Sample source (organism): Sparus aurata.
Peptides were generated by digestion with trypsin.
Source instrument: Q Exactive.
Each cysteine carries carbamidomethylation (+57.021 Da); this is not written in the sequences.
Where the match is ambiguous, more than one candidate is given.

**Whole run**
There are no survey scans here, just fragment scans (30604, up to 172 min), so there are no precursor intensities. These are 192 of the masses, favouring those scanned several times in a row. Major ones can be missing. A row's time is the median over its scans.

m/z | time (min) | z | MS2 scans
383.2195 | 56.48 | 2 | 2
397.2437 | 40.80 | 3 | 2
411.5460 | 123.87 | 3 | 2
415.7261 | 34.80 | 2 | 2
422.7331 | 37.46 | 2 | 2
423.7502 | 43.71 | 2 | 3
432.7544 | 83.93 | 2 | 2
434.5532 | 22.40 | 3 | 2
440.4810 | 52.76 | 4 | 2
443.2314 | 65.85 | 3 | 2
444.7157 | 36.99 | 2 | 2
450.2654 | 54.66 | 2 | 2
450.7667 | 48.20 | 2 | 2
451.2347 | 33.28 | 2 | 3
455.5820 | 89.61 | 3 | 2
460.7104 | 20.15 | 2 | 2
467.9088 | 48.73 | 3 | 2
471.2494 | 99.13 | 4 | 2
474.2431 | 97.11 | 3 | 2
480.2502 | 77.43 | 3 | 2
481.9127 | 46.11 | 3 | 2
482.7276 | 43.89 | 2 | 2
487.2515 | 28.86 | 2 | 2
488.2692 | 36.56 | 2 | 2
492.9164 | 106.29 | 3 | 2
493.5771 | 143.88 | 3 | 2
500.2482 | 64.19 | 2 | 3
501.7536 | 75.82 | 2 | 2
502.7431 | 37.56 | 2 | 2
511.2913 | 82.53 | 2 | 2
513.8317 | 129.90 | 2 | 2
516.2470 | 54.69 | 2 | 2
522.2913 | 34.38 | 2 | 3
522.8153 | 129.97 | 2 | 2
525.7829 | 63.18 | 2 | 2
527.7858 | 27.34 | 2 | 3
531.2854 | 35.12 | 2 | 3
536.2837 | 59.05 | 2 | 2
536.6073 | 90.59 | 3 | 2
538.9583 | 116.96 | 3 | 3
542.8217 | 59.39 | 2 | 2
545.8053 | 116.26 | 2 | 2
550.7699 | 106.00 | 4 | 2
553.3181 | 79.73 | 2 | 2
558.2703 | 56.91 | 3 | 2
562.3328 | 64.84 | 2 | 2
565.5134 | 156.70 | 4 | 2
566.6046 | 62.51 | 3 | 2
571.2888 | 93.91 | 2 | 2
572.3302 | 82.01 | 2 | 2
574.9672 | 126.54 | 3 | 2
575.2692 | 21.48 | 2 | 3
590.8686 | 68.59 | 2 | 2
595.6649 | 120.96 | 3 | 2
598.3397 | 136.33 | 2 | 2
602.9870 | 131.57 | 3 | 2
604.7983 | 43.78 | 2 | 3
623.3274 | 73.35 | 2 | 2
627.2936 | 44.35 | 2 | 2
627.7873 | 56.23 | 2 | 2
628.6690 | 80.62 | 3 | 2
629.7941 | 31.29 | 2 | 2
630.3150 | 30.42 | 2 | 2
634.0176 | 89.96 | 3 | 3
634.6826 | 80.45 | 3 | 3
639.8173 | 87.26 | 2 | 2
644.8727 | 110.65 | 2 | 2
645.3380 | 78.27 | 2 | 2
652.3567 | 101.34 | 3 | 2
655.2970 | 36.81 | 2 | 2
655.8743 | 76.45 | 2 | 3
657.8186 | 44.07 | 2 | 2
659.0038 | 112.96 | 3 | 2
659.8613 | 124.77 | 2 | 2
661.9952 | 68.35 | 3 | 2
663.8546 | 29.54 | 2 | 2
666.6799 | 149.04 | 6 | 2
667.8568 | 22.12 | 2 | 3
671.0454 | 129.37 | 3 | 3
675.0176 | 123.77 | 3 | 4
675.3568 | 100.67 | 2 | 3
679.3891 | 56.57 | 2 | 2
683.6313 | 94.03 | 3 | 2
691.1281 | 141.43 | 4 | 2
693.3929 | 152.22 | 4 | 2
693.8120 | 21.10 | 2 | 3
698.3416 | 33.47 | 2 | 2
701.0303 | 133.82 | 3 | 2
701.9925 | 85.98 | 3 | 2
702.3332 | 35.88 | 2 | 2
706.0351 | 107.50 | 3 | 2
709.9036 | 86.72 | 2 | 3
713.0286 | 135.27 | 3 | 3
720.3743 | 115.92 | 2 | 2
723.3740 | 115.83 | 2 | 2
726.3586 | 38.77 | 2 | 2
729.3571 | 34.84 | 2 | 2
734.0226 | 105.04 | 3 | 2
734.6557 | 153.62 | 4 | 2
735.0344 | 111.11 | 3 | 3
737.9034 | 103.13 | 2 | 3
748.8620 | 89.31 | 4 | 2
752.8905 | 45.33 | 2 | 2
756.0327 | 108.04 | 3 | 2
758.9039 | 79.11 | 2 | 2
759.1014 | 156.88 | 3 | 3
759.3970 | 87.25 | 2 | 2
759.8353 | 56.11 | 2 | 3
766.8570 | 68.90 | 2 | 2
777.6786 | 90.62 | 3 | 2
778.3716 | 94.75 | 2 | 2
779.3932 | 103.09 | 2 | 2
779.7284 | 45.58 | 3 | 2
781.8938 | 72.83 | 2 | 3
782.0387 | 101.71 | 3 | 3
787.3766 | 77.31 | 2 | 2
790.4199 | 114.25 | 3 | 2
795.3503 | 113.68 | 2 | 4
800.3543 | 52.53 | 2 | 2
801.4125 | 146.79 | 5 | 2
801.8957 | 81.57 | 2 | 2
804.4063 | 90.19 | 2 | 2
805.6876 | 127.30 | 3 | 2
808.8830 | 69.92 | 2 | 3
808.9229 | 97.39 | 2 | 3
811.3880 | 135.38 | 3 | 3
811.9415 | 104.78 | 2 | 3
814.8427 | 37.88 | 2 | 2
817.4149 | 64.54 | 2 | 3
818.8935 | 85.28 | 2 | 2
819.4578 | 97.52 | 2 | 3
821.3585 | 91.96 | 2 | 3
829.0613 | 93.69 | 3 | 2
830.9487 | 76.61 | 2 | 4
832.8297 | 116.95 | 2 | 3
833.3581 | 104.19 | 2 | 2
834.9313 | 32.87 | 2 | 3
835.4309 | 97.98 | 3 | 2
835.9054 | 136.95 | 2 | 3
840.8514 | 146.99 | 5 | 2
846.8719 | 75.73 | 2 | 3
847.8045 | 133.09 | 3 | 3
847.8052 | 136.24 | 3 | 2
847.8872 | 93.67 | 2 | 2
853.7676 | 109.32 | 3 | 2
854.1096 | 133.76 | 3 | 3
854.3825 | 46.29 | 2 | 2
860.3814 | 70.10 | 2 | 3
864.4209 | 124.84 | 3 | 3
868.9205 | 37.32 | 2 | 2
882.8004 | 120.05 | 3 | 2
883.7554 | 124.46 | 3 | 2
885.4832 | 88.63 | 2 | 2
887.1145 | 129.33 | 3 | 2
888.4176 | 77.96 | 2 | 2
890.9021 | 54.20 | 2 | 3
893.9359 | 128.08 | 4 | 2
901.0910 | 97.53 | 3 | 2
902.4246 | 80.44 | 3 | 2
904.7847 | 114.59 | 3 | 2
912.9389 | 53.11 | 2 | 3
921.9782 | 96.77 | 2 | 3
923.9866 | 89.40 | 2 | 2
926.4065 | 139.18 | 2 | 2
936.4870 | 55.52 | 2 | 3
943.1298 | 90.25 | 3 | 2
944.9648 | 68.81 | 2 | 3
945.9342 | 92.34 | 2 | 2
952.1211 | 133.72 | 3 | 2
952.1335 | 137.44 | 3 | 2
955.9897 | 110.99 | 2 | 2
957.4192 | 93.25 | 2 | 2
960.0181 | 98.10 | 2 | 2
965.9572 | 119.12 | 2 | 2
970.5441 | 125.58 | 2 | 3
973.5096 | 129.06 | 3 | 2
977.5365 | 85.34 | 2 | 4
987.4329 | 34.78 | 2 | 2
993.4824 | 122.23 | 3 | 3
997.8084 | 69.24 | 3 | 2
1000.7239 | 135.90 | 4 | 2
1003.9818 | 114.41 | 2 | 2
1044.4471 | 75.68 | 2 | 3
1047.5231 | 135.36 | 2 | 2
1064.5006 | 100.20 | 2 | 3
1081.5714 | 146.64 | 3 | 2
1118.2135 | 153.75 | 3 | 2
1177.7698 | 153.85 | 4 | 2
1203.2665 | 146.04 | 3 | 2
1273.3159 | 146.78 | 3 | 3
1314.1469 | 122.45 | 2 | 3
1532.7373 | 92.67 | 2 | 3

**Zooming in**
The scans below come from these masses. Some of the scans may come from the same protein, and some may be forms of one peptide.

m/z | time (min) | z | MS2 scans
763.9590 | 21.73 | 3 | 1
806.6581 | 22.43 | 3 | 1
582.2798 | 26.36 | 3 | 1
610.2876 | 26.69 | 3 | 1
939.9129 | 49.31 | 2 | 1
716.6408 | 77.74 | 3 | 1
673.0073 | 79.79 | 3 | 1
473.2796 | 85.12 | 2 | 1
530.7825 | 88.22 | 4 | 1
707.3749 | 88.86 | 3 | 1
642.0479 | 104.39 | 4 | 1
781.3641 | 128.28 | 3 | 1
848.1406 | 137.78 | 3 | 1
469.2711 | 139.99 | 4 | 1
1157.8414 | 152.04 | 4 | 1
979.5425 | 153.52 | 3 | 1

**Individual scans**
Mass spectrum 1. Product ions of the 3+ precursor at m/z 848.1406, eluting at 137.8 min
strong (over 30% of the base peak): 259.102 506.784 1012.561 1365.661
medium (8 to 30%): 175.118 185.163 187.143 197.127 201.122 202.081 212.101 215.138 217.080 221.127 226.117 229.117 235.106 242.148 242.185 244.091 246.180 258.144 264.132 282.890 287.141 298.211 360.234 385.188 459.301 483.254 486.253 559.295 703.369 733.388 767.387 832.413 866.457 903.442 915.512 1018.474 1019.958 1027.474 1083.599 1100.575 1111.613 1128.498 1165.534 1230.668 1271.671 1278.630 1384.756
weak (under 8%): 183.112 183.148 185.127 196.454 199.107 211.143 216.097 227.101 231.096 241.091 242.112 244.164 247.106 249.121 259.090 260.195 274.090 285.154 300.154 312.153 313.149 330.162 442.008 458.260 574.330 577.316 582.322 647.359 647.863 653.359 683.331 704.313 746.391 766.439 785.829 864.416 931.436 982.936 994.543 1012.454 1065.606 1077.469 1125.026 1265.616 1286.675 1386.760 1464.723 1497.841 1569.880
Interpretation: no peptide assigned
Several fragments fit a peptide of similar m/z: VETGVLKPGMVVTFAPPQLTTEVK (3+, m/z 847.81): 229.117 b2+ | 246.180 y2+ | 486.253 b5+ | 577.316 y5+ | 915.512 y8+ | 1012.561 y9+ | 1083.599 y10+ | 1111.613 b11+ | 1230.668 y11+

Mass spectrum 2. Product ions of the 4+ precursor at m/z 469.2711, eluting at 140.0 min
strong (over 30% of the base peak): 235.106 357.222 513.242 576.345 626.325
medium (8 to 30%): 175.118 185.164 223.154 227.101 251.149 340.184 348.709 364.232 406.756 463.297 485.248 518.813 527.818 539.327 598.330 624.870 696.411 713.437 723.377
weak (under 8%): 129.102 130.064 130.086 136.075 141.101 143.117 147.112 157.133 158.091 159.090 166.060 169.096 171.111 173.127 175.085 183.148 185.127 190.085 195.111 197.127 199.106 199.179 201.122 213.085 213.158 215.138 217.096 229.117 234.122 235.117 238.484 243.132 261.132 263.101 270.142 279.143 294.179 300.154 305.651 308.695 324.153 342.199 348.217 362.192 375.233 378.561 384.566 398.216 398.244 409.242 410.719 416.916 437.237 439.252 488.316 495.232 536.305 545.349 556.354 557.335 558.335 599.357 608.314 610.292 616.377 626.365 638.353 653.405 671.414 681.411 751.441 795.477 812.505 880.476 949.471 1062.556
Interpretation: DFLHLPPEIVPATLRR
Assignment confidence: secure, 99%
Runners-up: nothing close
Protein: Ribosomal protein S10 (RPS10, A0A671YT25)
Peak annotations: 175.118 y1+ | 545.349 y4+ | 308.695 y5++ | 713.437 y6+ | 357.222 y6++ | 238.484 y6+++ | 812.505 y7+ | 406.756 y7++ | 463.297 y8++ | 527.818 y9++ | 576.345 y10++ | 384.566 y10+++ | 624.870 y11++ | 416.916 y11+++ | 681.411 y12++ | 263.101 b2+ | 513.242 b4+ | 626.325 b5+ | 723.377 b6+ | 362.192 b6++ | 410.719 b7++ | 949.471 b8+ | 1062.556 b9+ | 158.091 y1-NH3+ | 599.357 y5-NH3+ | 696.411 y6-NH3+ | 348.217 y6-H2O++ | 348.709 y6-NH3++ | 795.477 y7-NH3+ | 398.244 y7-NH3++ | 518.813 y9-H2O++ | 495.232 b4-H2O+ | 608.314 b5-H2O+ | 235.106 a2+ | 485.248 a4+ | 598.330 a5+ | 141.101 PA-CO internal | 169.096 PA internal | 185.164 IV-CO internal | 195.111 PP internal | 197.127 VP internal | 199.106 PE-CO internal | 213.158 IV internal | 215.138 TL internal | 223.154 LH-CO internal | 227.101 PE internal | 243.132 EI internal | 251.149 LH internal | 270.142 PAT internal | 324.153 PPE internal | 340.184 PEI internal | 342.199 EIV internal | 364.232 LHL internal | 398.216 FLH internal | 437.237 LPPE internal | 439.252 PEIV internal | 536.305 PPEIV internal | 539.327 PATLR internal

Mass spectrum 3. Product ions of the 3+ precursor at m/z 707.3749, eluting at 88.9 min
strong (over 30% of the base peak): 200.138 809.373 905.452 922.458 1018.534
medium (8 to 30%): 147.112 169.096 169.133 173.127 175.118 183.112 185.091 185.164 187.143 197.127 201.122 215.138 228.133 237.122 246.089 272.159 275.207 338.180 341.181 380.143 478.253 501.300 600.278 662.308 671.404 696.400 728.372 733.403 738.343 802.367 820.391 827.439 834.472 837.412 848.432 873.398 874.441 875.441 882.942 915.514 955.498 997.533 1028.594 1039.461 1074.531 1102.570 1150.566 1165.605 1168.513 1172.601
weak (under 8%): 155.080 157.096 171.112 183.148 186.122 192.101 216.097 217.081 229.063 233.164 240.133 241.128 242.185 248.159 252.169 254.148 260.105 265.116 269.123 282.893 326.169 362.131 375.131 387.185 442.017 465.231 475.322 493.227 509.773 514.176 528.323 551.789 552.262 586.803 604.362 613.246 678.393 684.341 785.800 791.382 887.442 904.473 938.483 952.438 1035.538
Interpretation: NLKPVGSMQFLGDEETVKK
Assignment confidence: secure, 99%
Runners-up: nothing close
Protein: Phosphoglycerate mutase (pgam1b, A0A671TEY4)
Peak annotations: 147.112 y1+ | 275.207 y2+ | 475.322 y4+ | 604.362 y5+ | 733.403 y6+ | 848.432 y7+ | 905.452 y8+ | 1018.534 y9+ | 509.773 y9++ | 1165.605 y10+ | 882.942 y16++ | 228.133 b2+ | 696.400 b7+ | 827.439 b8+ | 955.498 b9+ | 478.253 b9++ | 1102.570 b10+ | 551.789 b10++ | 887.442 y8-H2O+ | 678.393 b7-H2O+ | 200.138 a2+ | 254.148 PVG internal | 341.181 PVGS internal | 600.278 PVGSMQ internal

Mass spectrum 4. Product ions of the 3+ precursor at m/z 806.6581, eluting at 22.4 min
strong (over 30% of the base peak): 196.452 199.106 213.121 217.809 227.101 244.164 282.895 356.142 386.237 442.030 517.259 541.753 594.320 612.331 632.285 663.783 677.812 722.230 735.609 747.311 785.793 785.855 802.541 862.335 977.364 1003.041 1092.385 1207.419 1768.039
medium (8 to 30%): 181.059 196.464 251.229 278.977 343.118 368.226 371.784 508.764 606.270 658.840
Interpretation: KKEPEPEEDEDDDDDDGSEPK
Assignment confidence: secure, 99%
Runners-up: nothing close
Protein: Chromodomain helicase DNA binding protein 4a (CHD4, A0A671WNP1)
Peak annotations: 244.164 y2+ | 517.259 y5+ | 632.285 y6+ | 747.311 y7+ | 862.335 y8+ | 977.364 y9+ | 1092.385 y10+ | 1207.419 y11+ | 386.237 b3+ | 612.331 b5+ | 541.753 b9++ | 606.270 b10++ | 663.783 b11++ | 368.226 b3-H2O+ | 594.320 b5-H2O+ | 199.106 EP-CO internal | 227.101 EP internal | 356.142 EPE internal

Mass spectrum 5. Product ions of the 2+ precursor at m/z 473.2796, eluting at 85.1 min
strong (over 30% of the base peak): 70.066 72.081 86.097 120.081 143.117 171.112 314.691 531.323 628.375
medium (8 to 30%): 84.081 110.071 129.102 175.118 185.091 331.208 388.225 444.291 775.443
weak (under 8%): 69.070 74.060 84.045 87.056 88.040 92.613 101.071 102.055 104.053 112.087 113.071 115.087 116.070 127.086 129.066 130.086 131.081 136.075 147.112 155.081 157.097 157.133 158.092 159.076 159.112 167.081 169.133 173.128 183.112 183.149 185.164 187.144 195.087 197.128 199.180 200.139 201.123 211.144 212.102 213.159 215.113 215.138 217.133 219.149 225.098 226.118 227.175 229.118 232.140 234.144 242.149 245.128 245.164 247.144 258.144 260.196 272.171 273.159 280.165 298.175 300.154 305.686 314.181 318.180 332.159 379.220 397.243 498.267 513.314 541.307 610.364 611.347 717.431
Interpretation: unassigned

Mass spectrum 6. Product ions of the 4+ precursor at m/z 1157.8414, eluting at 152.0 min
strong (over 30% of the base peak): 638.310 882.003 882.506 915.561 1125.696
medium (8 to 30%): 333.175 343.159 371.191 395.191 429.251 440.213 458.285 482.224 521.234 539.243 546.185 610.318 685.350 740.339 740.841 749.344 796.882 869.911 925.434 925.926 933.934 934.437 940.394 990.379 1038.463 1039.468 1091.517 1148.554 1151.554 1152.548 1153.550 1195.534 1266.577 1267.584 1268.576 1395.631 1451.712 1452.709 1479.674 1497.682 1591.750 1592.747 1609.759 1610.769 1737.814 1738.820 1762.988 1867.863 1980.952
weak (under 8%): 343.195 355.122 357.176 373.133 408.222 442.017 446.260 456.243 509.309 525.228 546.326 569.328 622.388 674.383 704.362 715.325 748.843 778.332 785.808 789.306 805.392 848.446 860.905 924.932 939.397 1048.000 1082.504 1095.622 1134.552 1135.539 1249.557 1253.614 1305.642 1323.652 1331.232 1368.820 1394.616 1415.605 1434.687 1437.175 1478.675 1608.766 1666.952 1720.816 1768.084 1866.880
Interpretation: no confident match

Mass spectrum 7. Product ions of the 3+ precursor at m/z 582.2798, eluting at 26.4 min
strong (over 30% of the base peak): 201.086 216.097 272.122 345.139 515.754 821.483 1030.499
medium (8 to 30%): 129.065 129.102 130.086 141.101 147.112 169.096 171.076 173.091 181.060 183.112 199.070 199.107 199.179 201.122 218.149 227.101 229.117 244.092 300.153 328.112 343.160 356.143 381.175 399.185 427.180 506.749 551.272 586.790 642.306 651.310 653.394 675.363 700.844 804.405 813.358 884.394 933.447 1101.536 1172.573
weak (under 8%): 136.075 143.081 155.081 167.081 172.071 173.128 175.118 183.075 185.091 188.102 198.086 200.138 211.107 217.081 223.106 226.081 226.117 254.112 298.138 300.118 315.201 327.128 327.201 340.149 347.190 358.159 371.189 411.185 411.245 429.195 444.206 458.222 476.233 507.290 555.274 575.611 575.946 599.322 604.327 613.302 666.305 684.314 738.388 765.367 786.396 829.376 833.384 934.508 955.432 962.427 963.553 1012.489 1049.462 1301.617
Interpretation: not identified

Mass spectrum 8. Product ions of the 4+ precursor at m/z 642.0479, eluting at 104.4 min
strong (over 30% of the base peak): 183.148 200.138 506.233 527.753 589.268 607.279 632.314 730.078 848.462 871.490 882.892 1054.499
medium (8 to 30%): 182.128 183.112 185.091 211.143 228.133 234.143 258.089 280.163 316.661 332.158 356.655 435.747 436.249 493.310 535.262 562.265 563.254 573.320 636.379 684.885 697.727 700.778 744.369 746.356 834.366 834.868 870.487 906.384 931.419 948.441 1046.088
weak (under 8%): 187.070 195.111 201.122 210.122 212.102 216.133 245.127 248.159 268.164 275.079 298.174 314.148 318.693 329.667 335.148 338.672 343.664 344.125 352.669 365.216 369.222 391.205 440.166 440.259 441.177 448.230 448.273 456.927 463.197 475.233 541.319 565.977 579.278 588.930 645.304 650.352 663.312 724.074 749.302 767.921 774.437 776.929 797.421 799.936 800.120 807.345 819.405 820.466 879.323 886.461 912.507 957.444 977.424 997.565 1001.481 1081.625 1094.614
Interpretation: RSFDTPPPPMDEGHDFYQTISK
Assignment confidence: probable, 90%
Runners-up: nothing close
Protein: Phosphoglycerate mutase (pgam1b, A0A671TEY4)
Peak annotations: 234.143 y2+ | 448.273 y4+ | 886.461 y7+ | 1001.481 y8+ | 834.366 y14++ | 882.892 y15++ | 588.930 y15+++ | 931.419 y16++ | 391.205 b3+ | 506.233 b4+ | 607.279 b5+ | 352.669 b6++ | 216.133 y2-H2O+ | 589.268 b5-H2O+ | 343.664 b6-H2O++ | 344.125 PMD internal | 441.177 PPMD internal | 834.868 y14++ isotope
Looks chimeric with: QVPCFASMLTK (2+, m/z 641.32): 228.133 b2+ | 248.159 y2+ | 650.352 y6+ | 797.421 y7+ | 957.444 y8+ | 1054.499 y9+

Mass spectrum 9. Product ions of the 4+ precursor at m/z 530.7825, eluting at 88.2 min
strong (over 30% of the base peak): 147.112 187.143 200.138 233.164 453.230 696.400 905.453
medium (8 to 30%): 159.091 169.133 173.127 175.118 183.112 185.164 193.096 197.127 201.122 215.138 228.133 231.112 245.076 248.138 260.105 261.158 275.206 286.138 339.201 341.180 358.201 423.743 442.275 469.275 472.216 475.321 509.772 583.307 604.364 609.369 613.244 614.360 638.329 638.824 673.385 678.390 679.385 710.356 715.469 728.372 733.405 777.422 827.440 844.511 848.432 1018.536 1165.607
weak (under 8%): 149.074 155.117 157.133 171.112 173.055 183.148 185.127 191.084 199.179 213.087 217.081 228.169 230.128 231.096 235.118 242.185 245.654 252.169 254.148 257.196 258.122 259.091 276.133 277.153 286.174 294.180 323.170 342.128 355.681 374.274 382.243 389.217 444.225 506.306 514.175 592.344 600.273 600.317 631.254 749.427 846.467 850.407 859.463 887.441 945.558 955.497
Same neutral mass as scan 3, at another charge. Recurring here: that scan's y4+, y5+, y6+, y7+, y8+, y9+, y9++ and y10+.
Interpretation: NLKPVGSMQFLGDEETVKK
Assignment confidence: secure, 99%
Runners-up: nothing close
Protein: Phosphoglycerate mutase (pgam1b, A0A671TEY4)
Peak annotations: 147.112 y1+ | 275.206 y2+ | 374.274 y3+ | 475.321 y4+ | 604.364 y5+ | 733.405 y6+ | 848.432 y7+ | 905.453 y8+ | 453.230 y8++ | 1018.536 y9+ | 509.772 y9++ | 1165.607 y10+ | 583.307 y10++ | 228.133 b2+ | 609.369 b6+ | 696.400 b7+ | 827.440 b8+ | 955.497 b9+ | 257.196 y2-H2O+ | 358.201 y6-H2O++ | 887.441 y8-H2O+ | 444.225 y8-H2O++ | 638.329 y11-H2O++ | 638.824 y11-NH3++ | 339.201 b3-NH3+ | 592.344 b6-NH3+ | 678.390 b7-H2O+ | 200.138 a2+ | 169.133 PV-CO internal | 171.112 LG internal | 173.055 GD internal | 173.127 TV-CO internal | 183.112 TV-H2O internal | 197.127 PV internal | 201.122 TV internal | 213.087 ET-H2O internal | 217.081 DE-CO internal | 228.169 VK internal | 231.096 ET internal | 233.164 FL-CO internal | 242.185 LK internal | 245.076 DE internal | 248.138 QF-CO internal | 254.148 PVG internal | 259.091 EE internal | 260.105 MQ internal | 261.158 FL internal | 276.133 QF internal | 286.138 LGD internal | 341.180 PVGS internal | 382.243 KPVG internal | 389.217 QFL internal

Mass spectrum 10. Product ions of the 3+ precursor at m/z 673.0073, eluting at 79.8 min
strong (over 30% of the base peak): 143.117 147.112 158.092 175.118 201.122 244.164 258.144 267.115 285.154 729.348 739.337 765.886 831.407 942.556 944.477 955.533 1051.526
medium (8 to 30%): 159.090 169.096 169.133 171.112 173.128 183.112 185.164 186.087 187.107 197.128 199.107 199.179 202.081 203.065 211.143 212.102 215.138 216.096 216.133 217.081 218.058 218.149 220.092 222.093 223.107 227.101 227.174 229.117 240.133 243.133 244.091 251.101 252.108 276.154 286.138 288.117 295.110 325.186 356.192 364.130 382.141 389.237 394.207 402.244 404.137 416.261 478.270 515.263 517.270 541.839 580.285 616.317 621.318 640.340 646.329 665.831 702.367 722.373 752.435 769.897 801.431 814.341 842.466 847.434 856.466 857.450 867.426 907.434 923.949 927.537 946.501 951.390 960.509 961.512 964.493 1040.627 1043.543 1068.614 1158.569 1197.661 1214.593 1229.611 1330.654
Interpretation: GINAMSITADVSKPDDVQR
Assignment confidence: secure, 99%
Runners-up: nothing close
Protein: D-arabinitol 2-dehydrogenase [ribulose-forming] (zgc:113054, A0A671XF61)
Peak annotations: 175.118 y1+ | 402.244 y3+ | 517.270 y4+ | 729.348 y6+ | 857.450 y7+ | 944.477 y8+ | 1043.543 y9+ | 1158.569 y10+ | 1229.611 y11+ | 1330.654 y12+ | 665.831 y12++ | 722.373 y13++ | 765.886 y14++ | 831.407 y15++ | 923.949 y17++ | 171.112 b2+ | 285.154 b3+ | 356.192 b4+ | 158.092 y1-NH3+ | 143.117 a2+ | 286.138 ADV internal | 288.117 TAD internal

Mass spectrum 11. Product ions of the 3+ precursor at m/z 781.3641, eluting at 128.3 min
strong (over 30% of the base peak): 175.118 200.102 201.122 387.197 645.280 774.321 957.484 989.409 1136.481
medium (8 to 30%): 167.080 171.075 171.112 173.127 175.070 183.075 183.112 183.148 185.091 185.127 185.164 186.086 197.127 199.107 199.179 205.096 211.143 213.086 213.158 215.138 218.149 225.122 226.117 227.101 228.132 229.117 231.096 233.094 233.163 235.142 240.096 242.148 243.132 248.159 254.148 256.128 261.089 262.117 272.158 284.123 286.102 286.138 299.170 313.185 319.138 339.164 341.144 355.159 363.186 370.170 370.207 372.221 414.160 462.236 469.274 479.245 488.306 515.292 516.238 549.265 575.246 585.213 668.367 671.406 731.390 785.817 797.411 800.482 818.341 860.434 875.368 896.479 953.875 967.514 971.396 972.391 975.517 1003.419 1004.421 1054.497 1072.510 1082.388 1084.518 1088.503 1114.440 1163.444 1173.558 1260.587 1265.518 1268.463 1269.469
Interpretation: SSVGNFILGTTEFNTEEEPDR
Assignment confidence: secure, 99%
Runners-up: nothing close
Protein: AIG1-type G domain-containing protein (LOC115581333, A0A671UDH9)
Peak annotations: 175.118 y1+ | 387.197 y3+ | 516.238 y4+ | 645.280 y5+ | 774.321 y6+ | 875.368 y7+ | 989.409 y8+ | 1136.481 y9+ | 1265.518 y10+ | 175.070 b2+ | 370.170 y3-NH3+ | 971.396 y8-H2O+ | 972.391 y8-NH3+ | 256.128 b3-H2O+ | 575.246 b6-NH3+ | 254.148 LGT-H2O internal | 272.158 LGT internal | 319.138 GNF internal
Looks chimeric with: AQLQQVEVALSTDPENEDLLK (3+, m/z 780.74): 200.102 b2+ | 313.185 b3+ | 488.306 y4+ | 668.367 b6+ | 731.390 y6+ | 797.411 b7+ | 860.434 y7+ | 896.479 b8+ | 957.484 y8+ | 967.514 b9+ | 1072.510 y9+ | 1173.558 y10+ | 1260.587 y11+

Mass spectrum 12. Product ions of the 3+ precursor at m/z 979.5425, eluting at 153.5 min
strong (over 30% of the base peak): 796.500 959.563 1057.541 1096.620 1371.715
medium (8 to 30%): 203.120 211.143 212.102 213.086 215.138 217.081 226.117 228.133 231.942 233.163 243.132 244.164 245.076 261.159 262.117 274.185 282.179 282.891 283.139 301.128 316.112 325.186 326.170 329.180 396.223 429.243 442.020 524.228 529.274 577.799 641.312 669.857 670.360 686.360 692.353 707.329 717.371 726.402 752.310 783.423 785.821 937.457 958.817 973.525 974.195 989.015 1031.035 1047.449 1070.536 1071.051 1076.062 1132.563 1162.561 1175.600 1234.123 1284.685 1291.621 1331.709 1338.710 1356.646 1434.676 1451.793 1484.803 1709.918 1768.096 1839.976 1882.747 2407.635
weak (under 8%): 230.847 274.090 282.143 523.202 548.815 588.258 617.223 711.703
Interpretation: no peptide assigned

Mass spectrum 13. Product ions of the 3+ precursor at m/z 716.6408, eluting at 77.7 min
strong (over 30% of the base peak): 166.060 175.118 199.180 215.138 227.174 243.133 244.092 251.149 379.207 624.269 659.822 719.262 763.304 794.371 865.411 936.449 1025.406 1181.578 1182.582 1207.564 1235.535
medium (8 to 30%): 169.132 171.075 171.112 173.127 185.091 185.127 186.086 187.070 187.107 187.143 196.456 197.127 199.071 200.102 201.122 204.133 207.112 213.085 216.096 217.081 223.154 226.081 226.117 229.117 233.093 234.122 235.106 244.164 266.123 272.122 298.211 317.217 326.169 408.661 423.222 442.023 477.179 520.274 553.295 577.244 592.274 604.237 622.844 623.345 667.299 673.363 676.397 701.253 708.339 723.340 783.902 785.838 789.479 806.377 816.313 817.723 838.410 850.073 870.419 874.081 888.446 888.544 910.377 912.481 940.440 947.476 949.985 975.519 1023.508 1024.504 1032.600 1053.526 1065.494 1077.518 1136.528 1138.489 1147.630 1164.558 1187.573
Interpretation: KNDMDDPPPIDFGEGEEDK
Assignment confidence: secure, 99%
Runners-up: nothing close
Protein: Chromodomain helicase DNA binding protein 4a (CHD4, A0A671WNP1)
Peak annotations: 577.244 y5+ | 763.304 y7+ | 910.377 y8+ | 1025.406 y9+ | 1138.489 y10+ | 1235.535 y11+ | 604.237 b5+ | 719.262 b6+ | 816.313 b7+ | 408.661 b7++ | 226.117 b2-NH3+ | 171.075 b3-NH3++ | 701.253 b6-H2O+

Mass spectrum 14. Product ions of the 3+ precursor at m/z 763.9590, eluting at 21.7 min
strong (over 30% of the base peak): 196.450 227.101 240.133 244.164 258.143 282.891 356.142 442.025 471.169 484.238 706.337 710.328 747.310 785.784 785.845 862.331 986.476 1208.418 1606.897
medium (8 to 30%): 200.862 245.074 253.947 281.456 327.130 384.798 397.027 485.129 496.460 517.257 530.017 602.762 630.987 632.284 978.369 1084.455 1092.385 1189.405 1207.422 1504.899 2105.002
Against scan 4, the neutral mass is about 128.10 Da lighter. Recurring here: scan 4's y2+, y5+, y6+, y7+, y8+, y10+ and y11+. Moved by the same mass: scan 4's b3+ to 258.143 (b2+ here), b5+ to 484.238 (b4+ here).
Interpretation: KEPEPEEDEDDDDDDGSEPK
Assignment confidence: secure, 99%
Runners-up: nothing close
Protein: Chromodomain helicase DNA binding protein 4a (CHD4, A0A671WNP1)
Peak annotations: 244.164 y2+ | 517.257 y5+ | 632.284 y6+ | 747.310 y7+ | 862.331 y8+ | 1092.385 y10+ | 1207.422 y11+ | 258.143 b2+ | 484.238 b4+ | 710.328 b6+ | 1189.405 y11-H2O+ | 240.133 b2-H2O+ | 356.142 EPE internal | 471.169 PEED internal | 1208.418 y11+ isotope

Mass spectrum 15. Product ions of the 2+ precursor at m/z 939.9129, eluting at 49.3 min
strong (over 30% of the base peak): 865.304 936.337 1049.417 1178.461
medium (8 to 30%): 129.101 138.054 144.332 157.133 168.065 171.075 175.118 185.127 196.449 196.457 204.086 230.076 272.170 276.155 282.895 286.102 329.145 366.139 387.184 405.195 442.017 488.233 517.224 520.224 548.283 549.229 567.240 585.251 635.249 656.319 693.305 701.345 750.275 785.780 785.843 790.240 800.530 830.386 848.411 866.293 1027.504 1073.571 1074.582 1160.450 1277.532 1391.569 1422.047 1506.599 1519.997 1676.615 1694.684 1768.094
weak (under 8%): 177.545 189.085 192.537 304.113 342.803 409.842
Interpretation: LASTDNVEIADDDDEEK
Assignment confidence: probable, 90%
Runners-up: nothing close
Protein: Coiled-coil and C2 domain-containing protein 1B (CC2D1B, A0A671VJC8)
Peak annotations: 276.155 y2+ | 405.195 y3+ | 520.224 y4+ | 635.249 y5+ | 750.275 y6+ | 865.304 y7+ | 936.337 y8+ | 1049.417 y9+ | 1178.461 y10+ | 1277.532 y11+ | 1391.569 y12+ | 1506.599 y13+ | 1694.684 y15+ | 185.127 b2+ | 488.233 b5+ | 701.345 b7+ | 830.386 b8+ | 129.101 y1-H2O+ | 387.184 y3-H2O+ | 1160.450 y10-H2O+ | 585.251 b6-NH3+ | 157.133 a2+ | 171.075 ST-H2O internal | 189.085 ST internal | 230.076 DN internal | 286.102 STD-H2O internal | 304.113 STD internal | 329.145 DNV internal

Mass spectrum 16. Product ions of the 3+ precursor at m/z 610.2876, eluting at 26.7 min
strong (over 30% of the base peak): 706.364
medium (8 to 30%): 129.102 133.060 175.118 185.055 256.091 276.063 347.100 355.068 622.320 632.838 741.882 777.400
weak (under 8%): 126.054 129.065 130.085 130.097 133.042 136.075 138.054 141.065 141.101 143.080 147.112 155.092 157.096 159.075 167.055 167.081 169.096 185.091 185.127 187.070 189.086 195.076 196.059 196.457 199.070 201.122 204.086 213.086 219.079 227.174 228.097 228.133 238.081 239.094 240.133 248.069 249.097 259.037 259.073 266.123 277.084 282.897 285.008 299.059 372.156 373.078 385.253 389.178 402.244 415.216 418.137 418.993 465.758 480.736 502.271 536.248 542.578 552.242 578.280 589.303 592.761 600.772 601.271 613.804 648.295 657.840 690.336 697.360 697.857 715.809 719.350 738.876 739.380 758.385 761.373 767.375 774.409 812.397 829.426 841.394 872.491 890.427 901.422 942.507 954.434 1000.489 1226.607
Interpretation: DCAAPAPSERPTSVSAGR
Assignment confidence: probable, 90%
Runners-up: nothing close
Protein: non-specific serine/threonine protein kinase (MAST2, A0A671W6W1)
Peak annotations: 175.118 y1+ | 774.409 y8+ | 465.758 y9++ | 622.320 y12++ | 657.840 y13++ | 706.364 y14++ | 741.882 y15++ | 777.400 y16++ | 276.063 b2+ | 347.100 b3+ | 418.137 b4+ | 1226.607 y12-NH3+ | 613.804 y12-NH3++ | 697.360 y14-H2O++ | 697.857 y14-NH3++ | 248.069 a2+ | 129.065 AG internal | 141.065 SA-H2O internal | 141.101 AP-CO internal | 143.080 AA internal | 157.096 PS-CO internal | 159.075 SA internal | 167.081 PS-H2O internal | 169.096 AP internal | 185.091 PS internal | 189.086 TS internal | 240.133 AAP internal | 133.042 immonium C(cam)

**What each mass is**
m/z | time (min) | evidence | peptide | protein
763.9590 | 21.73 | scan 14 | KEPEPEEDEDDDDDDGSEPK | CHD4
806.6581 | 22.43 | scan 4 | KKEPEPEEDEDDDDDDGSEPK | CHD4
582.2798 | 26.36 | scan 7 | unknown | -
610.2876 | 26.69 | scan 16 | DCAAPAPSERPTSVSAGR | MAST2
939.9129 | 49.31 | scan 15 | LASTDNVEIADDDDEEK | CC2D1B
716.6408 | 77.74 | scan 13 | KNDMDDPPPIDFGEGEEDK | CHD4
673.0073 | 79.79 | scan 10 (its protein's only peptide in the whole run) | GINAMSITADVSKPDDVQR | D-arabinitol 2-dehydrogenase [ribulose-forming] (A0A671XF61) (rests on one peptide)
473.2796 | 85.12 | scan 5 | unknown | -
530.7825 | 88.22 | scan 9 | NLKPVGSMQFLGDEETVKK | pgam1b
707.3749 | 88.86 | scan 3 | NLKPVGSMQFLGDEETVKK | pgam1b
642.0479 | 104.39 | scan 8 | RSFDTPPPPMDEGHDFYQTISK | pgam1b
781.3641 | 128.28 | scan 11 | SSVGNFILGTTEFNTEEEPDR | AIG1-type G domain-containing protein (A0A671UDH9)
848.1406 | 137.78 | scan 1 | unknown | -
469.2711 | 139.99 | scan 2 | DFLHLPPEIVPATLRR | RPS10
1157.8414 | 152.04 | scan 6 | unknown | -
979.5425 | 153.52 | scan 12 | unknown | -

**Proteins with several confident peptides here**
- Scans 3, 8 and 9: 2 peptides of Phosphoglycerate mutase (pgam1b, A0A671TEY4). These scans cover residues 117-138 and 223-241 of its 254 residues.
- Scans 4, 13 and 14: 3 peptides of Chromodomain helicase DNA binding protein 4a (CHD4, A0A671WNP1). These scans cover residues 125-145 and 581-599 of its 1936 residues.